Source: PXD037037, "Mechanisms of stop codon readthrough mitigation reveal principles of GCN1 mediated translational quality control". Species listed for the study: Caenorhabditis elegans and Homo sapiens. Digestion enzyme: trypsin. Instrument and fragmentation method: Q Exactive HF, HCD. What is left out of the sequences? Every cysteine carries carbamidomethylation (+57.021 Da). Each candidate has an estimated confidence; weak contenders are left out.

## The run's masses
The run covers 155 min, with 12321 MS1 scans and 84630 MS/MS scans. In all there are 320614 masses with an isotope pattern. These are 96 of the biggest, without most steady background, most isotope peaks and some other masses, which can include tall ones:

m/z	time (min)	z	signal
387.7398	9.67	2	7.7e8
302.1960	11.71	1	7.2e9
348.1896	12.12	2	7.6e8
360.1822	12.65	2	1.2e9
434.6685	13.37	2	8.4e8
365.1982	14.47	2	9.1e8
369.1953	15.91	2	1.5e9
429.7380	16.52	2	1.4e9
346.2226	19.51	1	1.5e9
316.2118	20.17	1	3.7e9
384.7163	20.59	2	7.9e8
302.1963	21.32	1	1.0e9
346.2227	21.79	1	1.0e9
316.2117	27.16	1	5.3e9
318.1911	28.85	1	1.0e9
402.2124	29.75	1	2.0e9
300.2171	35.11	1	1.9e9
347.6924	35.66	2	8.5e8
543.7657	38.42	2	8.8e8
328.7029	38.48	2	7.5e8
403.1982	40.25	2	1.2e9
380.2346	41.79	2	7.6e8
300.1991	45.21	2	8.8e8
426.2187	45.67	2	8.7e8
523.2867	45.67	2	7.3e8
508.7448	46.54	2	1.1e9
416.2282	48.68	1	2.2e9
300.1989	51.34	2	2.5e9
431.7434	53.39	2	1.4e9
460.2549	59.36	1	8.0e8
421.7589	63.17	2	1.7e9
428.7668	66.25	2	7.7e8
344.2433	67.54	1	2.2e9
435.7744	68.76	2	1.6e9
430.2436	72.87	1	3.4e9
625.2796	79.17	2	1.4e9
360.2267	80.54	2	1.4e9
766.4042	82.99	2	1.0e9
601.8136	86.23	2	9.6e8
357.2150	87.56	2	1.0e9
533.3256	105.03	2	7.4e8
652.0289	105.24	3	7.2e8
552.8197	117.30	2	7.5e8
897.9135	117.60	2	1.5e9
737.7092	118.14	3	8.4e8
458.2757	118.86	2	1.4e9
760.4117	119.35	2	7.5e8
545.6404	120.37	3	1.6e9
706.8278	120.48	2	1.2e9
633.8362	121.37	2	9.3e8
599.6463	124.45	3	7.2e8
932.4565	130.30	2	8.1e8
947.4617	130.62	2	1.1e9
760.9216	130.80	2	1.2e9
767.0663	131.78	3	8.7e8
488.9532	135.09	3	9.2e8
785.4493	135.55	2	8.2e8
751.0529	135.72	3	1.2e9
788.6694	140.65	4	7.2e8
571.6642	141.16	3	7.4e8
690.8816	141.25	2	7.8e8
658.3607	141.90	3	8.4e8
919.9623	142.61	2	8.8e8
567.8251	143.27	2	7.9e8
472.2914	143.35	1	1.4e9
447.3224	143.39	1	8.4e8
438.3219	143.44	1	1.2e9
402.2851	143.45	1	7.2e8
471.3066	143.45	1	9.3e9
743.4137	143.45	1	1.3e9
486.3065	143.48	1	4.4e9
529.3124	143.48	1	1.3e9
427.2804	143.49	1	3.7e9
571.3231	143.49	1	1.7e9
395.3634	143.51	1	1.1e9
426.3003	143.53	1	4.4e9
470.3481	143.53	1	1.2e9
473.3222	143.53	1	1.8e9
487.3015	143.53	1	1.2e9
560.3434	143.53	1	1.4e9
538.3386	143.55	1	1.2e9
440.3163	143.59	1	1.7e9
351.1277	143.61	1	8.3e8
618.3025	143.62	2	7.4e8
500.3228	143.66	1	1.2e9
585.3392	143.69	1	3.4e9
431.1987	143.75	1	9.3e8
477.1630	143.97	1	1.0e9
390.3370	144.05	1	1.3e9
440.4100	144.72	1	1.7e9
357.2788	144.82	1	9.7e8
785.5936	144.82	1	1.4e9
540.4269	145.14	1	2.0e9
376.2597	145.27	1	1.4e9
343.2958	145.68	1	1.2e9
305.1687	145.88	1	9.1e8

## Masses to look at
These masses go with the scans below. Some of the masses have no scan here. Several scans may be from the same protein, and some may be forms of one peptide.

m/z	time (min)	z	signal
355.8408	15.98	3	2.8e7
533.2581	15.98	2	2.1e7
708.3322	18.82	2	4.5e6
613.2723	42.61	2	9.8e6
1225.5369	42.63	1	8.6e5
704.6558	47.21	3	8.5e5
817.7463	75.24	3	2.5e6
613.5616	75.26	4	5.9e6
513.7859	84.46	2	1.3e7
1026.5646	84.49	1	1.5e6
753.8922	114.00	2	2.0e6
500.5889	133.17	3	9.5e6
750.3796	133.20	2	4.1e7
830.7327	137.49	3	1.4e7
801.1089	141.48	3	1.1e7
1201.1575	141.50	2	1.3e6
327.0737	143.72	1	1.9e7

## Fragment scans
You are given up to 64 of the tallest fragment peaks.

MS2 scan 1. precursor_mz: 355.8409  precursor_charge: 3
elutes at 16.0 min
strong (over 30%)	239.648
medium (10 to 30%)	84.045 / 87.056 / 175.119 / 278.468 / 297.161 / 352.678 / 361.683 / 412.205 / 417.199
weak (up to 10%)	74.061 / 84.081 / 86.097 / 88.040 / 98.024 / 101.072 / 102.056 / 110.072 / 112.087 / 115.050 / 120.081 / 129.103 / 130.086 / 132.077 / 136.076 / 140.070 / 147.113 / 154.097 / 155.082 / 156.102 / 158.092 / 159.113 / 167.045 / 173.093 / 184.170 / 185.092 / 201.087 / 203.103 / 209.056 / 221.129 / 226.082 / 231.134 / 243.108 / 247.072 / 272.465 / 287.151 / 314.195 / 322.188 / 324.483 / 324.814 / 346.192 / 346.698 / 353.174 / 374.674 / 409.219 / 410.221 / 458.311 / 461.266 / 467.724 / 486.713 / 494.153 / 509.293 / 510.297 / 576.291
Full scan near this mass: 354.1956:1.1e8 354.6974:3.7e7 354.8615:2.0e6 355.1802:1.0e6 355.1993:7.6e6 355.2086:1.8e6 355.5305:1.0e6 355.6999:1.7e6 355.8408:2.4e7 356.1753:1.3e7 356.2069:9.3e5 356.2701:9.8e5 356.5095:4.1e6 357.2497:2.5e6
Possible peptides:
  NQTEDFRR, firm
From: Large ribosomal subunit protein eL24 (rpl-24, O01868)
Marked peaks: 74.061 -> Imm-T; 84.045 -> Imm-E-H2O; 87.056 -> a1; 88.040 -> Imm-D; 101.072 -> Imm-Q; 102.056 -> Imm-E; 112.087 -> Imm-R-NH3; 120.081 -> Imm-F; 158.092 -> y1-NH3; 175.119 -> y1; 226.082 -> b2-NH3; 231.134 -> y3-NH3++; 239.648 -> y3++; 243.108 -> b2; 297.161 -> y4++; 314.195 -> y2-NH3; 352.678 -> y5-H2O++; 361.683 -> y5++; 412.205 -> y6++; 461.266 -> y3-NH3; 467.724 -> y7-NH3++; 576.291 -> y4-NH3

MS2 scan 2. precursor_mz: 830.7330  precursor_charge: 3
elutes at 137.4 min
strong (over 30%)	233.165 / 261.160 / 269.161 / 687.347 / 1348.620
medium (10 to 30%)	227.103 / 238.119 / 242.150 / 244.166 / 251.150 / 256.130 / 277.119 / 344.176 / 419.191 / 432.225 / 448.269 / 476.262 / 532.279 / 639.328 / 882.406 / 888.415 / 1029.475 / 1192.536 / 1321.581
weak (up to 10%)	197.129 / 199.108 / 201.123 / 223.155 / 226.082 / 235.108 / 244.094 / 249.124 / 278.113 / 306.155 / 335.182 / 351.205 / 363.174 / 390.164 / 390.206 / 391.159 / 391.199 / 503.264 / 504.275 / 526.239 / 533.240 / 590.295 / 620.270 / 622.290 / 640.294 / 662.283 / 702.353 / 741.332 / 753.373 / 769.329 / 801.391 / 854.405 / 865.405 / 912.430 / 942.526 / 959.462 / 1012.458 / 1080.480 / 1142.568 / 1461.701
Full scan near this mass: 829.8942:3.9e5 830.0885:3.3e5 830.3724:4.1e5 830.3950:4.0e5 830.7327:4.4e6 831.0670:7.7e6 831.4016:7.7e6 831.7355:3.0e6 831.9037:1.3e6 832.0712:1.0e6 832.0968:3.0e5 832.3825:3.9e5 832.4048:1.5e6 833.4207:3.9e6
Possible peptides:
  LFENYGPAHLPEYASNPSAYIH, firm
From: ZM domain-containing protein (hpo-34, Q6A2D2)
Marked peaks: 199.108 -> internal PE-CO; 226.082 -> internal EN-H2O; 227.103 -> internal PE; 233.165 -> a2; 235.108 -> internal YA; 238.119 -> internal PSA-H2O; 244.094 -> internal EN; 249.124 -> internal FE-CO; 251.150 -> y2-H2O; 256.130 -> internal PSA; 261.160 -> b2; 269.161 -> y2; 277.119 -> internal FE; 278.113 -> internal NY; 306.155 -> internal PAH; 344.176 -> y6++; 390.164 -> internal PEY; 390.206 -> b3; 391.159 -> internal FEN; 419.191 -> internal PSAY; 432.225 -> y3; 503.264 -> y4; 532.279 -> internal PSAYI; 590.295 -> y5; 662.283 -> internal PEYASN; 687.347 -> y6; 801.391 -> y7; 888.415 -> y8; 912.430 -> y17++; 959.462 -> y9; 1012.458 -> b9-NH3; 1029.475 -> b9; 1142.568 -> b10; 1348.620 -> y12; 1461.701 -> y13
Further peaks fit a co-eluting peptide: AAVVEYFTAGDYMPK (2+, m/z 831.40): 242.150 -> b3; 244.166 -> y2; 882.406 -> y8; 1192.536 -> y10; 1321.581 -> y11

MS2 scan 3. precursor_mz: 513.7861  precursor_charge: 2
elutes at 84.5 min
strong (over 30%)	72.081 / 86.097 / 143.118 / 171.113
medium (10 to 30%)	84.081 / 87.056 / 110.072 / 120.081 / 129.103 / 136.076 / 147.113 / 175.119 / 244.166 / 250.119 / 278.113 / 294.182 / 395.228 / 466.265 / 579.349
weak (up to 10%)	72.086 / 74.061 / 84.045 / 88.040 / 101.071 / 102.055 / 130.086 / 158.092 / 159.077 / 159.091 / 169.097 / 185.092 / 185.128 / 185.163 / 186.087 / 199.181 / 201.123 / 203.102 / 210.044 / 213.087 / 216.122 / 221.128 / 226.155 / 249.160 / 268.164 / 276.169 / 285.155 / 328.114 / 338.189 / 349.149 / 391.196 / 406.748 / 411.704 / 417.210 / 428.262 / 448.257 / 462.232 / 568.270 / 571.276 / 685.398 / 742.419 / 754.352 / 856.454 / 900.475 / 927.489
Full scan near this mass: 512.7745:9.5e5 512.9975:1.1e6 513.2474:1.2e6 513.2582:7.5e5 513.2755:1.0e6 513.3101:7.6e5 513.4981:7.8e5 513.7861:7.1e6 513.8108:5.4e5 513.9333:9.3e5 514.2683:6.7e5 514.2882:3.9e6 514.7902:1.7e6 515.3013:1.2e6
Possible peptides:
  VANYIATFK, firm
From: Equilibrative nucleoside transporter 1 (ent-1, G5EDJ3)
Marked peaks: 72.081 -> Imm-V; 74.061 -> Imm-T; 84.081 -> Imm-K-NH3; 86.097 -> Imm-L/I; 87.056 -> Imm-N; 120.081 -> Imm-F; 129.103 -> y1-H2O; 130.086 -> y1-NH3; 136.076 -> Imm-Y; 143.118 -> a2; 147.113 -> y1; 158.092 -> internal AN-CO; 171.113 -> b2; 185.128 -> internal IA; 186.087 -> internal AN; 250.119 -> internal NY-CO; 276.169 -> y2-H2O; 278.113 -> internal NY; 285.155 -> b3; 294.182 -> y2; 349.149 -> internal ANY; 391.196 -> internal NYI; 395.228 -> y3; 448.257 -> y4-H2O; 462.232 -> internal ANYI; 466.265 -> y4; 579.349 -> y5; 742.419 -> y6; 856.454 -> y7; 927.489 -> y8

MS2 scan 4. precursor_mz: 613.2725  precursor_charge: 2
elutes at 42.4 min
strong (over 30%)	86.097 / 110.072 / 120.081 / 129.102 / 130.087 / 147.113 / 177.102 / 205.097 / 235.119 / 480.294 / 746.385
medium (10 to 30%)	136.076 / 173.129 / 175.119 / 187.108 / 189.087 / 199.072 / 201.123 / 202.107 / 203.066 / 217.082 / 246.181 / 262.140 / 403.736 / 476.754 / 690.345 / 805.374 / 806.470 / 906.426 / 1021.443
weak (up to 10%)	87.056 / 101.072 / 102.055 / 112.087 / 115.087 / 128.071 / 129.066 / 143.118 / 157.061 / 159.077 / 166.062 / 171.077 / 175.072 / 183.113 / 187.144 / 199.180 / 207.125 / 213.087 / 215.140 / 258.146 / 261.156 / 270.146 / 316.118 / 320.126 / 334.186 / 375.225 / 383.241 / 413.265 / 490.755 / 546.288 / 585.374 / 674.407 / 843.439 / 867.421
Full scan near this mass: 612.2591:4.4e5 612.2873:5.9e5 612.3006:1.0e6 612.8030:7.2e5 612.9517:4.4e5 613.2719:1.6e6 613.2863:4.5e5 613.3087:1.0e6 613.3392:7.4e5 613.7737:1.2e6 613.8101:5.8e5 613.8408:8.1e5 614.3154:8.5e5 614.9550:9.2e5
Possible peptides:
  GFDTDGSGNIDK, firm
From: EF-hand domain-containing protein (CELE_M04F3.4, Q95Y96)
Marked peaks: 86.097 -> Imm-L/I; 87.056 -> Imm-N; 120.081 -> Imm-F; 129.102 -> y1-H2O; 130.087 -> y1-NH3; 147.113 -> y1; 177.102 -> a2; 205.097 -> b2; 262.140 -> y2; 320.126 -> b3; 375.225 -> y3; 546.288 -> y5; 690.345 -> y7; 805.374 -> y8; 906.426 -> y9; 1021.443 -> y10

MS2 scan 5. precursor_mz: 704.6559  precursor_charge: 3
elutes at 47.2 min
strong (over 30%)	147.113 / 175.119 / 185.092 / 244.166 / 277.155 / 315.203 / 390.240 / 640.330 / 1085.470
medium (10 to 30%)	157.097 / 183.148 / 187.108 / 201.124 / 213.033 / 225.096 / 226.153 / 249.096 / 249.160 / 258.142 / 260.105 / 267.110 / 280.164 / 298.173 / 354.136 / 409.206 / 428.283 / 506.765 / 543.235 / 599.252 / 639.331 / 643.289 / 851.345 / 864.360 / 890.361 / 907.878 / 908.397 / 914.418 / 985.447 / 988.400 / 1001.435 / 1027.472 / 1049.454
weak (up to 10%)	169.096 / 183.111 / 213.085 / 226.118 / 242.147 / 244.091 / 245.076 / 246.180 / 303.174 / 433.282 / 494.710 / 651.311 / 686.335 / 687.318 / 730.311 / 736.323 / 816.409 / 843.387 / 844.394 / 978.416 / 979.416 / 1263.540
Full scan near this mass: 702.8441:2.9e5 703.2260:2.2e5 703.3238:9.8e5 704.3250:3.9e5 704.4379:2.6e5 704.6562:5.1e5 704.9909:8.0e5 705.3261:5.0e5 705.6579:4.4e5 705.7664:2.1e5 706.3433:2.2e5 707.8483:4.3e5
Possible peptides:
  SPISHETFQPHDECNSVK, firm
From: ZM domain-containing protein (hpo-34, Q6A2D2)
Marked peaks: 147.113 -> y1; 157.097 -> a2; 185.092 -> b2; 246.180 -> y2; 280.164 -> b3-H2O; 298.173 -> b3; 315.203 -> y3-H2O; 354.136 -> internal SHE; 494.710 -> y8++; 543.235 -> y9++; 643.289 -> y16+++; 651.311 -> b6; 736.323 -> y6; 851.345 -> y7; 864.360 -> y14++; 890.361 -> b15++; 907.878 -> y15++; 988.400 -> y8; 1027.472 -> b9; 1085.470 -> y9

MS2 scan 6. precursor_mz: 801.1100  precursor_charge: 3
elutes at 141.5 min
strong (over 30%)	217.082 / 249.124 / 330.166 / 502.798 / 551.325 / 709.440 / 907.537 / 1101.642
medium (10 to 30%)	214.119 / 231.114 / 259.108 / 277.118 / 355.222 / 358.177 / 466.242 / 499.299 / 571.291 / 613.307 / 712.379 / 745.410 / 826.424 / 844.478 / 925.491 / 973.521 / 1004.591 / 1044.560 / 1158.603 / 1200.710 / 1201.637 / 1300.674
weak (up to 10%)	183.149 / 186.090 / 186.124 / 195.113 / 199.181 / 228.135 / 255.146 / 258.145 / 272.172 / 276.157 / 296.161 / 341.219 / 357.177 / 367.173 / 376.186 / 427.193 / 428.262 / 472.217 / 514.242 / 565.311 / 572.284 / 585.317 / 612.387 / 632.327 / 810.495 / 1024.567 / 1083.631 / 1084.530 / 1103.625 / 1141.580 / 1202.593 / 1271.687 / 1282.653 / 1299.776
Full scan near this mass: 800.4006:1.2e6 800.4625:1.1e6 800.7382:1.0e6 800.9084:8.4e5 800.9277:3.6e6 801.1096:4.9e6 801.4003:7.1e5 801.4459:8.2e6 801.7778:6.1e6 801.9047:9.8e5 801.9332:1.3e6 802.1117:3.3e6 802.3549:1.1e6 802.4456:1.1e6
Possible peptides:
  EFVNVFGATHVVPPPTPLAGVPR, firm
From: ZM domain-containing protein (hpo-34, Q6A2D2)
Marked peaks: 186.124 -> y3++; 195.113 -> internal PP; 214.119 -> internal VN; 228.135 -> internal AGV; 249.124 -> a2; 255.146 -> y2-NH3; 259.108 -> b2-H2O; 272.172 -> y2; 277.118 -> b2; 296.161 -> internal PPT; 341.219 -> internal LAGV; 355.222 -> y7++; 358.177 -> b3-H2O; 367.173 -> internal GATH; 376.186 -> b3; 428.262 -> y4; 472.217 -> b4-H2O; 499.299 -> y5; 502.798 -> y10++; 551.325 -> y11++; 571.291 -> b5-H2O; 612.387 -> y6; 709.440 -> y7; 907.537 -> y9; 1004.591 -> y10; 1083.631 -> y11-H2O; 1084.530 -> b10-H2O; 1101.642 -> y11; 1200.710 -> y12; 1282.653 -> b12-H2O; 1299.776 -> y13; 1300.674 -> b12

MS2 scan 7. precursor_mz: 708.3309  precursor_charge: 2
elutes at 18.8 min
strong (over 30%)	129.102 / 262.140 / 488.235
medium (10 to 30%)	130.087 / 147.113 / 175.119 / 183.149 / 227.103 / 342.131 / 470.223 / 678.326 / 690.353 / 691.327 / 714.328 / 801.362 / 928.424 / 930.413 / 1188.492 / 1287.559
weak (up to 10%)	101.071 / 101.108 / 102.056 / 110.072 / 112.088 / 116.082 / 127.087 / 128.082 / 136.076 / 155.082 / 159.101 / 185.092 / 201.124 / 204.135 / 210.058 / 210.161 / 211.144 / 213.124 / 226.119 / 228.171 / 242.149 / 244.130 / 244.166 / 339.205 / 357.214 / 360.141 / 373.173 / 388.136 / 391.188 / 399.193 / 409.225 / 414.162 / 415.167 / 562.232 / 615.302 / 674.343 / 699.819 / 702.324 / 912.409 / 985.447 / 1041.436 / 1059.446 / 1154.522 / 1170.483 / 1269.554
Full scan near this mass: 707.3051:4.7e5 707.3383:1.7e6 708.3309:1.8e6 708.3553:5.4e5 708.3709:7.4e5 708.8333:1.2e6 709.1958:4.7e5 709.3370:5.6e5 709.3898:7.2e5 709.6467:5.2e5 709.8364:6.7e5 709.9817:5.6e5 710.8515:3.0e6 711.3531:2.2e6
Possible peptides:
  KVEEESPEPEDK, firm
From: Equilibrative nucleoside transporter 1 (ent-1, G5EDJ3)
Marked peaks: 101.108 -> a1; 102.056 -> Imm-E; 129.102 -> y1-H2O; 130.087 -> y1-NH3; 147.113 -> y1; 185.092 -> internal SP; 210.161 -> b2-H2O; 211.144 -> b2-NH3; 227.103 -> internal PE; 228.171 -> b2; 244.130 -> y2-H2O; 262.140 -> y2; 339.205 -> b3-H2O; 342.131 -> internal PED; 357.214 -> b3; 373.173 -> y3-H2O; 388.136 -> internal EEE; 391.188 -> y3; 470.223 -> y4-H2O; 488.235 -> y4; 615.302 -> b5; 699.819 -> parent-NH3++; 702.324 -> b6; 714.328 -> y6; 801.362 -> y7; 912.409 -> y8-H2O; 928.424 -> b8; 930.413 -> y8; 1041.436 -> y9-H2O; 1059.446 -> y9; 1154.522 -> b10; 1170.483 -> y10-H2O; 1188.492 -> y10; 1269.554 -> b11; 1287.559 -> y11

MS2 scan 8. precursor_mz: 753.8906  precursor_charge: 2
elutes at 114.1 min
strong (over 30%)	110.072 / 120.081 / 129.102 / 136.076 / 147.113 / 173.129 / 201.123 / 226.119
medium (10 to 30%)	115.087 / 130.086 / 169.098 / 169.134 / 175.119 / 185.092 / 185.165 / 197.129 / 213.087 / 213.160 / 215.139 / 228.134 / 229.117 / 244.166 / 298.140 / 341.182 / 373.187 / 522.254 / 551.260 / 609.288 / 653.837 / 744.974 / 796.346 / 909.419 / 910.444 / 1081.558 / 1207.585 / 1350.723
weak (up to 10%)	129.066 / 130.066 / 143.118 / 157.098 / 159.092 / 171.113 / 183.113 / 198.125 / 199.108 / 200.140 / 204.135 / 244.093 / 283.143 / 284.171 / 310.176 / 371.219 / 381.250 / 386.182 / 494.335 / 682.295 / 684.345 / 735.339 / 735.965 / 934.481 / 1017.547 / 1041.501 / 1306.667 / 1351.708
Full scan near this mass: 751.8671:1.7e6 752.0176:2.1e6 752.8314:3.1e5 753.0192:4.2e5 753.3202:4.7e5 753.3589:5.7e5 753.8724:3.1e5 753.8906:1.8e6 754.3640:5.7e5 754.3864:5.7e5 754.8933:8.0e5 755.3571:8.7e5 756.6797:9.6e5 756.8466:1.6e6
Possible peptides:
  LSPQFYNILM(+15.99)HK, good
From: EF-hand domain-containing protein (CELE_M04F3.4, Q95Y96)
Marked peaks: 110.072 -> Imm-H; 120.081 -> Imm-F; 129.102 -> y1-H2O; 130.086 -> y1-NH3; 136.076 -> Imm-Y; 147.113 -> y1; 157.098 -> internal SP-CO; 173.129 -> a2; 183.113 -> b2-H2O; 185.092 -> internal SP; 198.125 -> internal PQ-CO; 200.140 -> internal NI-CO; 201.123 -> b2; 226.119 -> internal PQ; 228.134 -> internal NI; 284.171 -> y2; 373.187 -> internal PQF; 653.837 -> y10++; 934.481 -> y7; 1017.547 -> y8-CH4SO; 1081.558 -> y8; 1306.667 -> y10
Further peaks fit a co-eluting peptide: HGGLGEMNIPVLADTNHQISR (3+, m/z 753.72): 175.119 -> y1; 551.260 -> b6; 682.295 -> b7; 796.346 -> b8; 1041.501 -> y9

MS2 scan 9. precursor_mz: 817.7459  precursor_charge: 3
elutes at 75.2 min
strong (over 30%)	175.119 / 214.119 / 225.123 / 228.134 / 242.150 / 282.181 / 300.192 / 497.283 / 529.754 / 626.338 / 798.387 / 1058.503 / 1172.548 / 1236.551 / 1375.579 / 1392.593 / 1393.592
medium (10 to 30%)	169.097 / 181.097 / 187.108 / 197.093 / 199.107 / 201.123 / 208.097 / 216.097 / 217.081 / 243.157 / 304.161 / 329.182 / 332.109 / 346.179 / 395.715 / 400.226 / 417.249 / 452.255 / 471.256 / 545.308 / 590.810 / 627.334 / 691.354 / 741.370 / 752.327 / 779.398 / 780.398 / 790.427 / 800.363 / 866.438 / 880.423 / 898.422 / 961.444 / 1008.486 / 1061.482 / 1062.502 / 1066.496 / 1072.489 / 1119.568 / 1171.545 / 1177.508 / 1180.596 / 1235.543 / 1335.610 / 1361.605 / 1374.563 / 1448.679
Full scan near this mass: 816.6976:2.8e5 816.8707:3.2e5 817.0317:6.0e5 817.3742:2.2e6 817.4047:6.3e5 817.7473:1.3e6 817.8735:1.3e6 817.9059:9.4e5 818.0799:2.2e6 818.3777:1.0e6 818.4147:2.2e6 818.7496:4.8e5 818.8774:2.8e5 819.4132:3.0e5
Possible peptides:
  VNPTVQQHVIYNPYGDHQSVR, firm
From: ZM domain-containing protein (hpo-34, Q6A2D2)
Marked peaks: 175.119 -> y1; 197.093 -> b2-NH3; 214.119 -> b2; 329.182 -> internal TVQ; 529.754 -> y9++; 626.338 -> y5; 691.354 -> internal PTVQQH; 741.370 -> y6; 798.387 -> y7; 898.422 -> y15-NH3++; 961.444 -> y8; 1058.503 -> y9; 1119.568 -> y19++; 1172.548 -> y10; 1335.610 -> y11
Further peaks fit a co-eluting peptide: VSLVYGQM(+15.99)NEPPGAR (2+, m/z 817.41): 187.108 -> b2; 300.192 -> b3; 497.283 -> y5; 1008.486 -> b9; 1072.489 -> y10; 1235.543 -> y11

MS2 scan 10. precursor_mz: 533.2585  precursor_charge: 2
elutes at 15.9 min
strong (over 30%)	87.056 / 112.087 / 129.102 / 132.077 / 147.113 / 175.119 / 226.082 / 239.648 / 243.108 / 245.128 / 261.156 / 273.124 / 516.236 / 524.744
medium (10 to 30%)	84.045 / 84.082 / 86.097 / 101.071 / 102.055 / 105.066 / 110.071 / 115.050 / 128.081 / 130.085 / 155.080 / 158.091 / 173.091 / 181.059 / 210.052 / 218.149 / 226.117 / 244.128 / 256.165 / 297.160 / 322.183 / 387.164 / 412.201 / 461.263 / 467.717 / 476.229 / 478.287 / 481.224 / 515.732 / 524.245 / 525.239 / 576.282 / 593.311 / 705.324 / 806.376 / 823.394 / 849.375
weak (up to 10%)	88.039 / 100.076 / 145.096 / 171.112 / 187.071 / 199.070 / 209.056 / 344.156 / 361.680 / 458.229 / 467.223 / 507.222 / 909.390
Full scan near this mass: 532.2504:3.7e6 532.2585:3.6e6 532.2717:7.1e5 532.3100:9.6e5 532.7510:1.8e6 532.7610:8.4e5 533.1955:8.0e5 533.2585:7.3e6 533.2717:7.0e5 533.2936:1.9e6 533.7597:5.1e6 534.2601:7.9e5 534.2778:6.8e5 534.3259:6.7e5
The same neutral mass as scan 1, in a different charge state and at about the same time. The peaks in common include that scan's b2, y1, y4++, y5++ and y6++.
Possible peptides:
  NQTEDFRR, firm
From: Large ribosomal subunit protein eL24 (rpl-24, O01868)
Marked peaks: 84.045 -> Imm-E-H2O; 87.056 -> a1; 88.039 -> Imm-D; 101.071 -> Imm-Q; 102.055 -> Imm-E; 112.087 -> Imm-R-NH3; 158.091 -> y1-NH3; 175.119 -> y1; 226.082 -> b2-NH3; 243.108 -> b2; 297.160 -> y4++; 344.156 -> b3; 361.680 -> y5++; 412.201 -> y6++; 461.263 -> y3-NH3; 467.223 -> y7-H2O++; 467.717 -> y7-NH3++; 476.229 -> y7++; 478.287 -> y3; 524.245 -> parent-H2O++; 524.744 -> parent-NH3++; 576.282 -> y4-NH3; 593.311 -> y4; 705.324 -> y5-NH3; 806.376 -> y6-NH3; 823.394 -> y6

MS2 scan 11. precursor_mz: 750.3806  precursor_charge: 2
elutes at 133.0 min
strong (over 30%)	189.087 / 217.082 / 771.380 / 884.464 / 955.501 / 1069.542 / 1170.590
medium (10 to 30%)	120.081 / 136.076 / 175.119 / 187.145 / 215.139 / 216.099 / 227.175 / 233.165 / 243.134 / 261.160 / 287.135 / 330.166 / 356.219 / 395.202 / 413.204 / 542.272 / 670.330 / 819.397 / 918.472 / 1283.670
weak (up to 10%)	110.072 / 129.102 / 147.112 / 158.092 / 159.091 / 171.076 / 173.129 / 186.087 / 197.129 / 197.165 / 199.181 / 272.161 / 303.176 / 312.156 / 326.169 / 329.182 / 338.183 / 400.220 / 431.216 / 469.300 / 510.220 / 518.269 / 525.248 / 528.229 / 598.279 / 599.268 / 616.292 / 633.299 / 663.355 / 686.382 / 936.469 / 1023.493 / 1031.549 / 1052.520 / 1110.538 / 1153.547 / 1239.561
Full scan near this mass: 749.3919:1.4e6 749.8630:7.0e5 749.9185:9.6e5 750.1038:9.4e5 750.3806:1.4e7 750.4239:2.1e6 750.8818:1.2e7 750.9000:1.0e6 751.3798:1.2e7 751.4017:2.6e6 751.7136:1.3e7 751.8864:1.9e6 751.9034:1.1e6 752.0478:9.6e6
Possible peptides:
  SELTNALTQFGYR, firm
From: EF-hand domain-containing protein (CELE_M04F3.4, Q95Y96)
Marked peaks: 120.081 -> Imm-F; 136.076 -> Imm-Y; 158.092 -> y1-NH3; 175.119 -> y1; 186.087 -> internal NA; 187.145 -> internal LT-CO; 189.087 -> a2; 197.129 -> internal LT-H2O; 215.139 -> internal LT; 216.099 -> internal TN; 217.082 -> b2; 243.134 -> internal EL; 287.135 -> internal TNA; 312.156 -> b3-H2O; 329.182 -> internal LTN; 330.166 -> b3; 338.183 -> y2; 395.202 -> y3; 400.220 -> internal LTNA; 413.204 -> b4-H2O; 431.216 -> b4; 525.248 -> y4-NH3; 528.229 -> b5-NH3; 542.272 -> y4; 598.279 -> b6-H2O; 599.268 -> b6-NH3; 616.292 -> b6; 670.330 -> y5; 771.380 -> y6; 884.464 -> y7; 955.501 -> y8; 1052.520 -> y9-NH3; 1069.542 -> y9; 1170.590 -> y10; 1283.670 -> y11

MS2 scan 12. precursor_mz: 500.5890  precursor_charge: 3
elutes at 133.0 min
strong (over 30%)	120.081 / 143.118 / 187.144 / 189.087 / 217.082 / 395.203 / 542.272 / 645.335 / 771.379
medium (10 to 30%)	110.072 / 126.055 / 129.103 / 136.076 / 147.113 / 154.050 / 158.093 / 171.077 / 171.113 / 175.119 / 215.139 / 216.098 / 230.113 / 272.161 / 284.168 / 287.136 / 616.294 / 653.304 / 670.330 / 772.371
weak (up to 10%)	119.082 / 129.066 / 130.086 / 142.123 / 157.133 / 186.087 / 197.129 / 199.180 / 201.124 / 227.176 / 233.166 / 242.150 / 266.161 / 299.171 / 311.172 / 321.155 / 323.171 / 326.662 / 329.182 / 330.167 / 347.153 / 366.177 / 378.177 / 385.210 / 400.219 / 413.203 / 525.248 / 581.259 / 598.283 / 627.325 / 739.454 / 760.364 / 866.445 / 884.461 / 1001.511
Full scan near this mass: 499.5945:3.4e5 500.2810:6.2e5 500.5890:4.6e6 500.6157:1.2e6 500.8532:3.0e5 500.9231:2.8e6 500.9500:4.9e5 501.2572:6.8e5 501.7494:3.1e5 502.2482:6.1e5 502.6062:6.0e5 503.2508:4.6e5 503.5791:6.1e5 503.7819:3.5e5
The same neutral mass as scan 11, at another charge and at about the same time. Shared peaks include that scan's b3, b6, y1, y3, y4, y5, y6 and y7.
Possible peptides:
  SELTNALTQFGYR, firm
From: EF-hand domain-containing protein (CELE_M04F3.4, Q95Y96)
Marked peaks: 120.081 -> Imm-F; 136.076 -> Imm-Y; 158.093 -> y1-NH3; 175.119 -> y1; 186.087 -> internal NA; 187.144 -> internal LT-CO; 189.087 -> a2; 197.129 -> internal LT-H2O; 215.139 -> internal LT; 216.098 -> internal TN; 217.082 -> b2; 230.113 -> internal TQ; 287.136 -> internal TNA; 299.171 -> internal NAL; 311.172 -> internal LTN-H2O; 321.155 -> y2-NH3; 329.182 -> internal LTN; 330.167 -> b3; 378.177 -> y3-NH3; 395.203 -> y3; 400.219 -> internal LTNA; 413.203 -> b4-H2O; 525.248 -> y4-NH3; 542.272 -> y4; 598.283 -> b6-H2O; 616.294 -> b6; 653.304 -> y5-NH3; 670.330 -> y5; 771.379 -> y6; 866.445 -> y7-H2O; 884.461 -> y7

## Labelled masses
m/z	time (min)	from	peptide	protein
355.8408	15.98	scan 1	NQTEDFRR	rpl-24
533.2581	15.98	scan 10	NQTEDFRR	rpl-24
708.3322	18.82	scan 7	KVEEESPEPEDK	ent-1
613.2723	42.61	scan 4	GFDTDGSGNIDK	EF-hand domain-containing protein (Q95Y96)
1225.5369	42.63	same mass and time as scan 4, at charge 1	GFDTDGSGNIDK	EF-hand domain-containing protein (Q95Y96)
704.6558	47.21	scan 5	SPISHETFQPHDECNSVK	hpo-34
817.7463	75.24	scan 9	VNPTVQQHVIYNPYGDHQSVR	hpo-34
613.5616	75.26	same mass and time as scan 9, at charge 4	VNPTVQQHVIYNPYGDHQSVR	hpo-34
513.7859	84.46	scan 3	VANYIATFK	ent-1
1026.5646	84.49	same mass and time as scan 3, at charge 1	VANYIATFK	ent-1
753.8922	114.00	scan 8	LSPQFYNILM(+15.99)HK	EF-hand domain-containing protein (Q95Y96)
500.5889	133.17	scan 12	SELTNALTQFGYR	EF-hand domain-containing protein (Q95Y96)
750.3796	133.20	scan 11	SELTNALTQFGYR	EF-hand domain-containing protein (Q95Y96)
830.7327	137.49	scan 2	LFENYGPAHLPEYASNPSAYIH	hpo-34
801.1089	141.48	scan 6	EFVNVFGATHVVPPPTPLAGVPR	hpo-34
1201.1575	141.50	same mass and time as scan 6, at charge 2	EFVNVFGATHVVPPPTPLAGVPR	hpo-34
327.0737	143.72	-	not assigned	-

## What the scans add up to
- Scans 2, 5, 6 and 9: 4 peptides of ZM domain-containing protein (hpo-34, Q6A2D2). These scans cover residues 1277-1297, 1304-1326, 1331-1348 and 1432-1453 of its 1453 residues.
- Scans 3 and 7: 2 peptides of Equilibrative nucleoside transporter 1 (ent-1, G5EDJ3). These scans cover residues 15-26 and 263-271 of its 445 residues.
- Scans 4, 8, 11 and 12: 3 peptides of EF-hand domain-containing protein (CELE_M04F3.4, Q95Y96). These scans cover residues 81-117 of its 172 residues.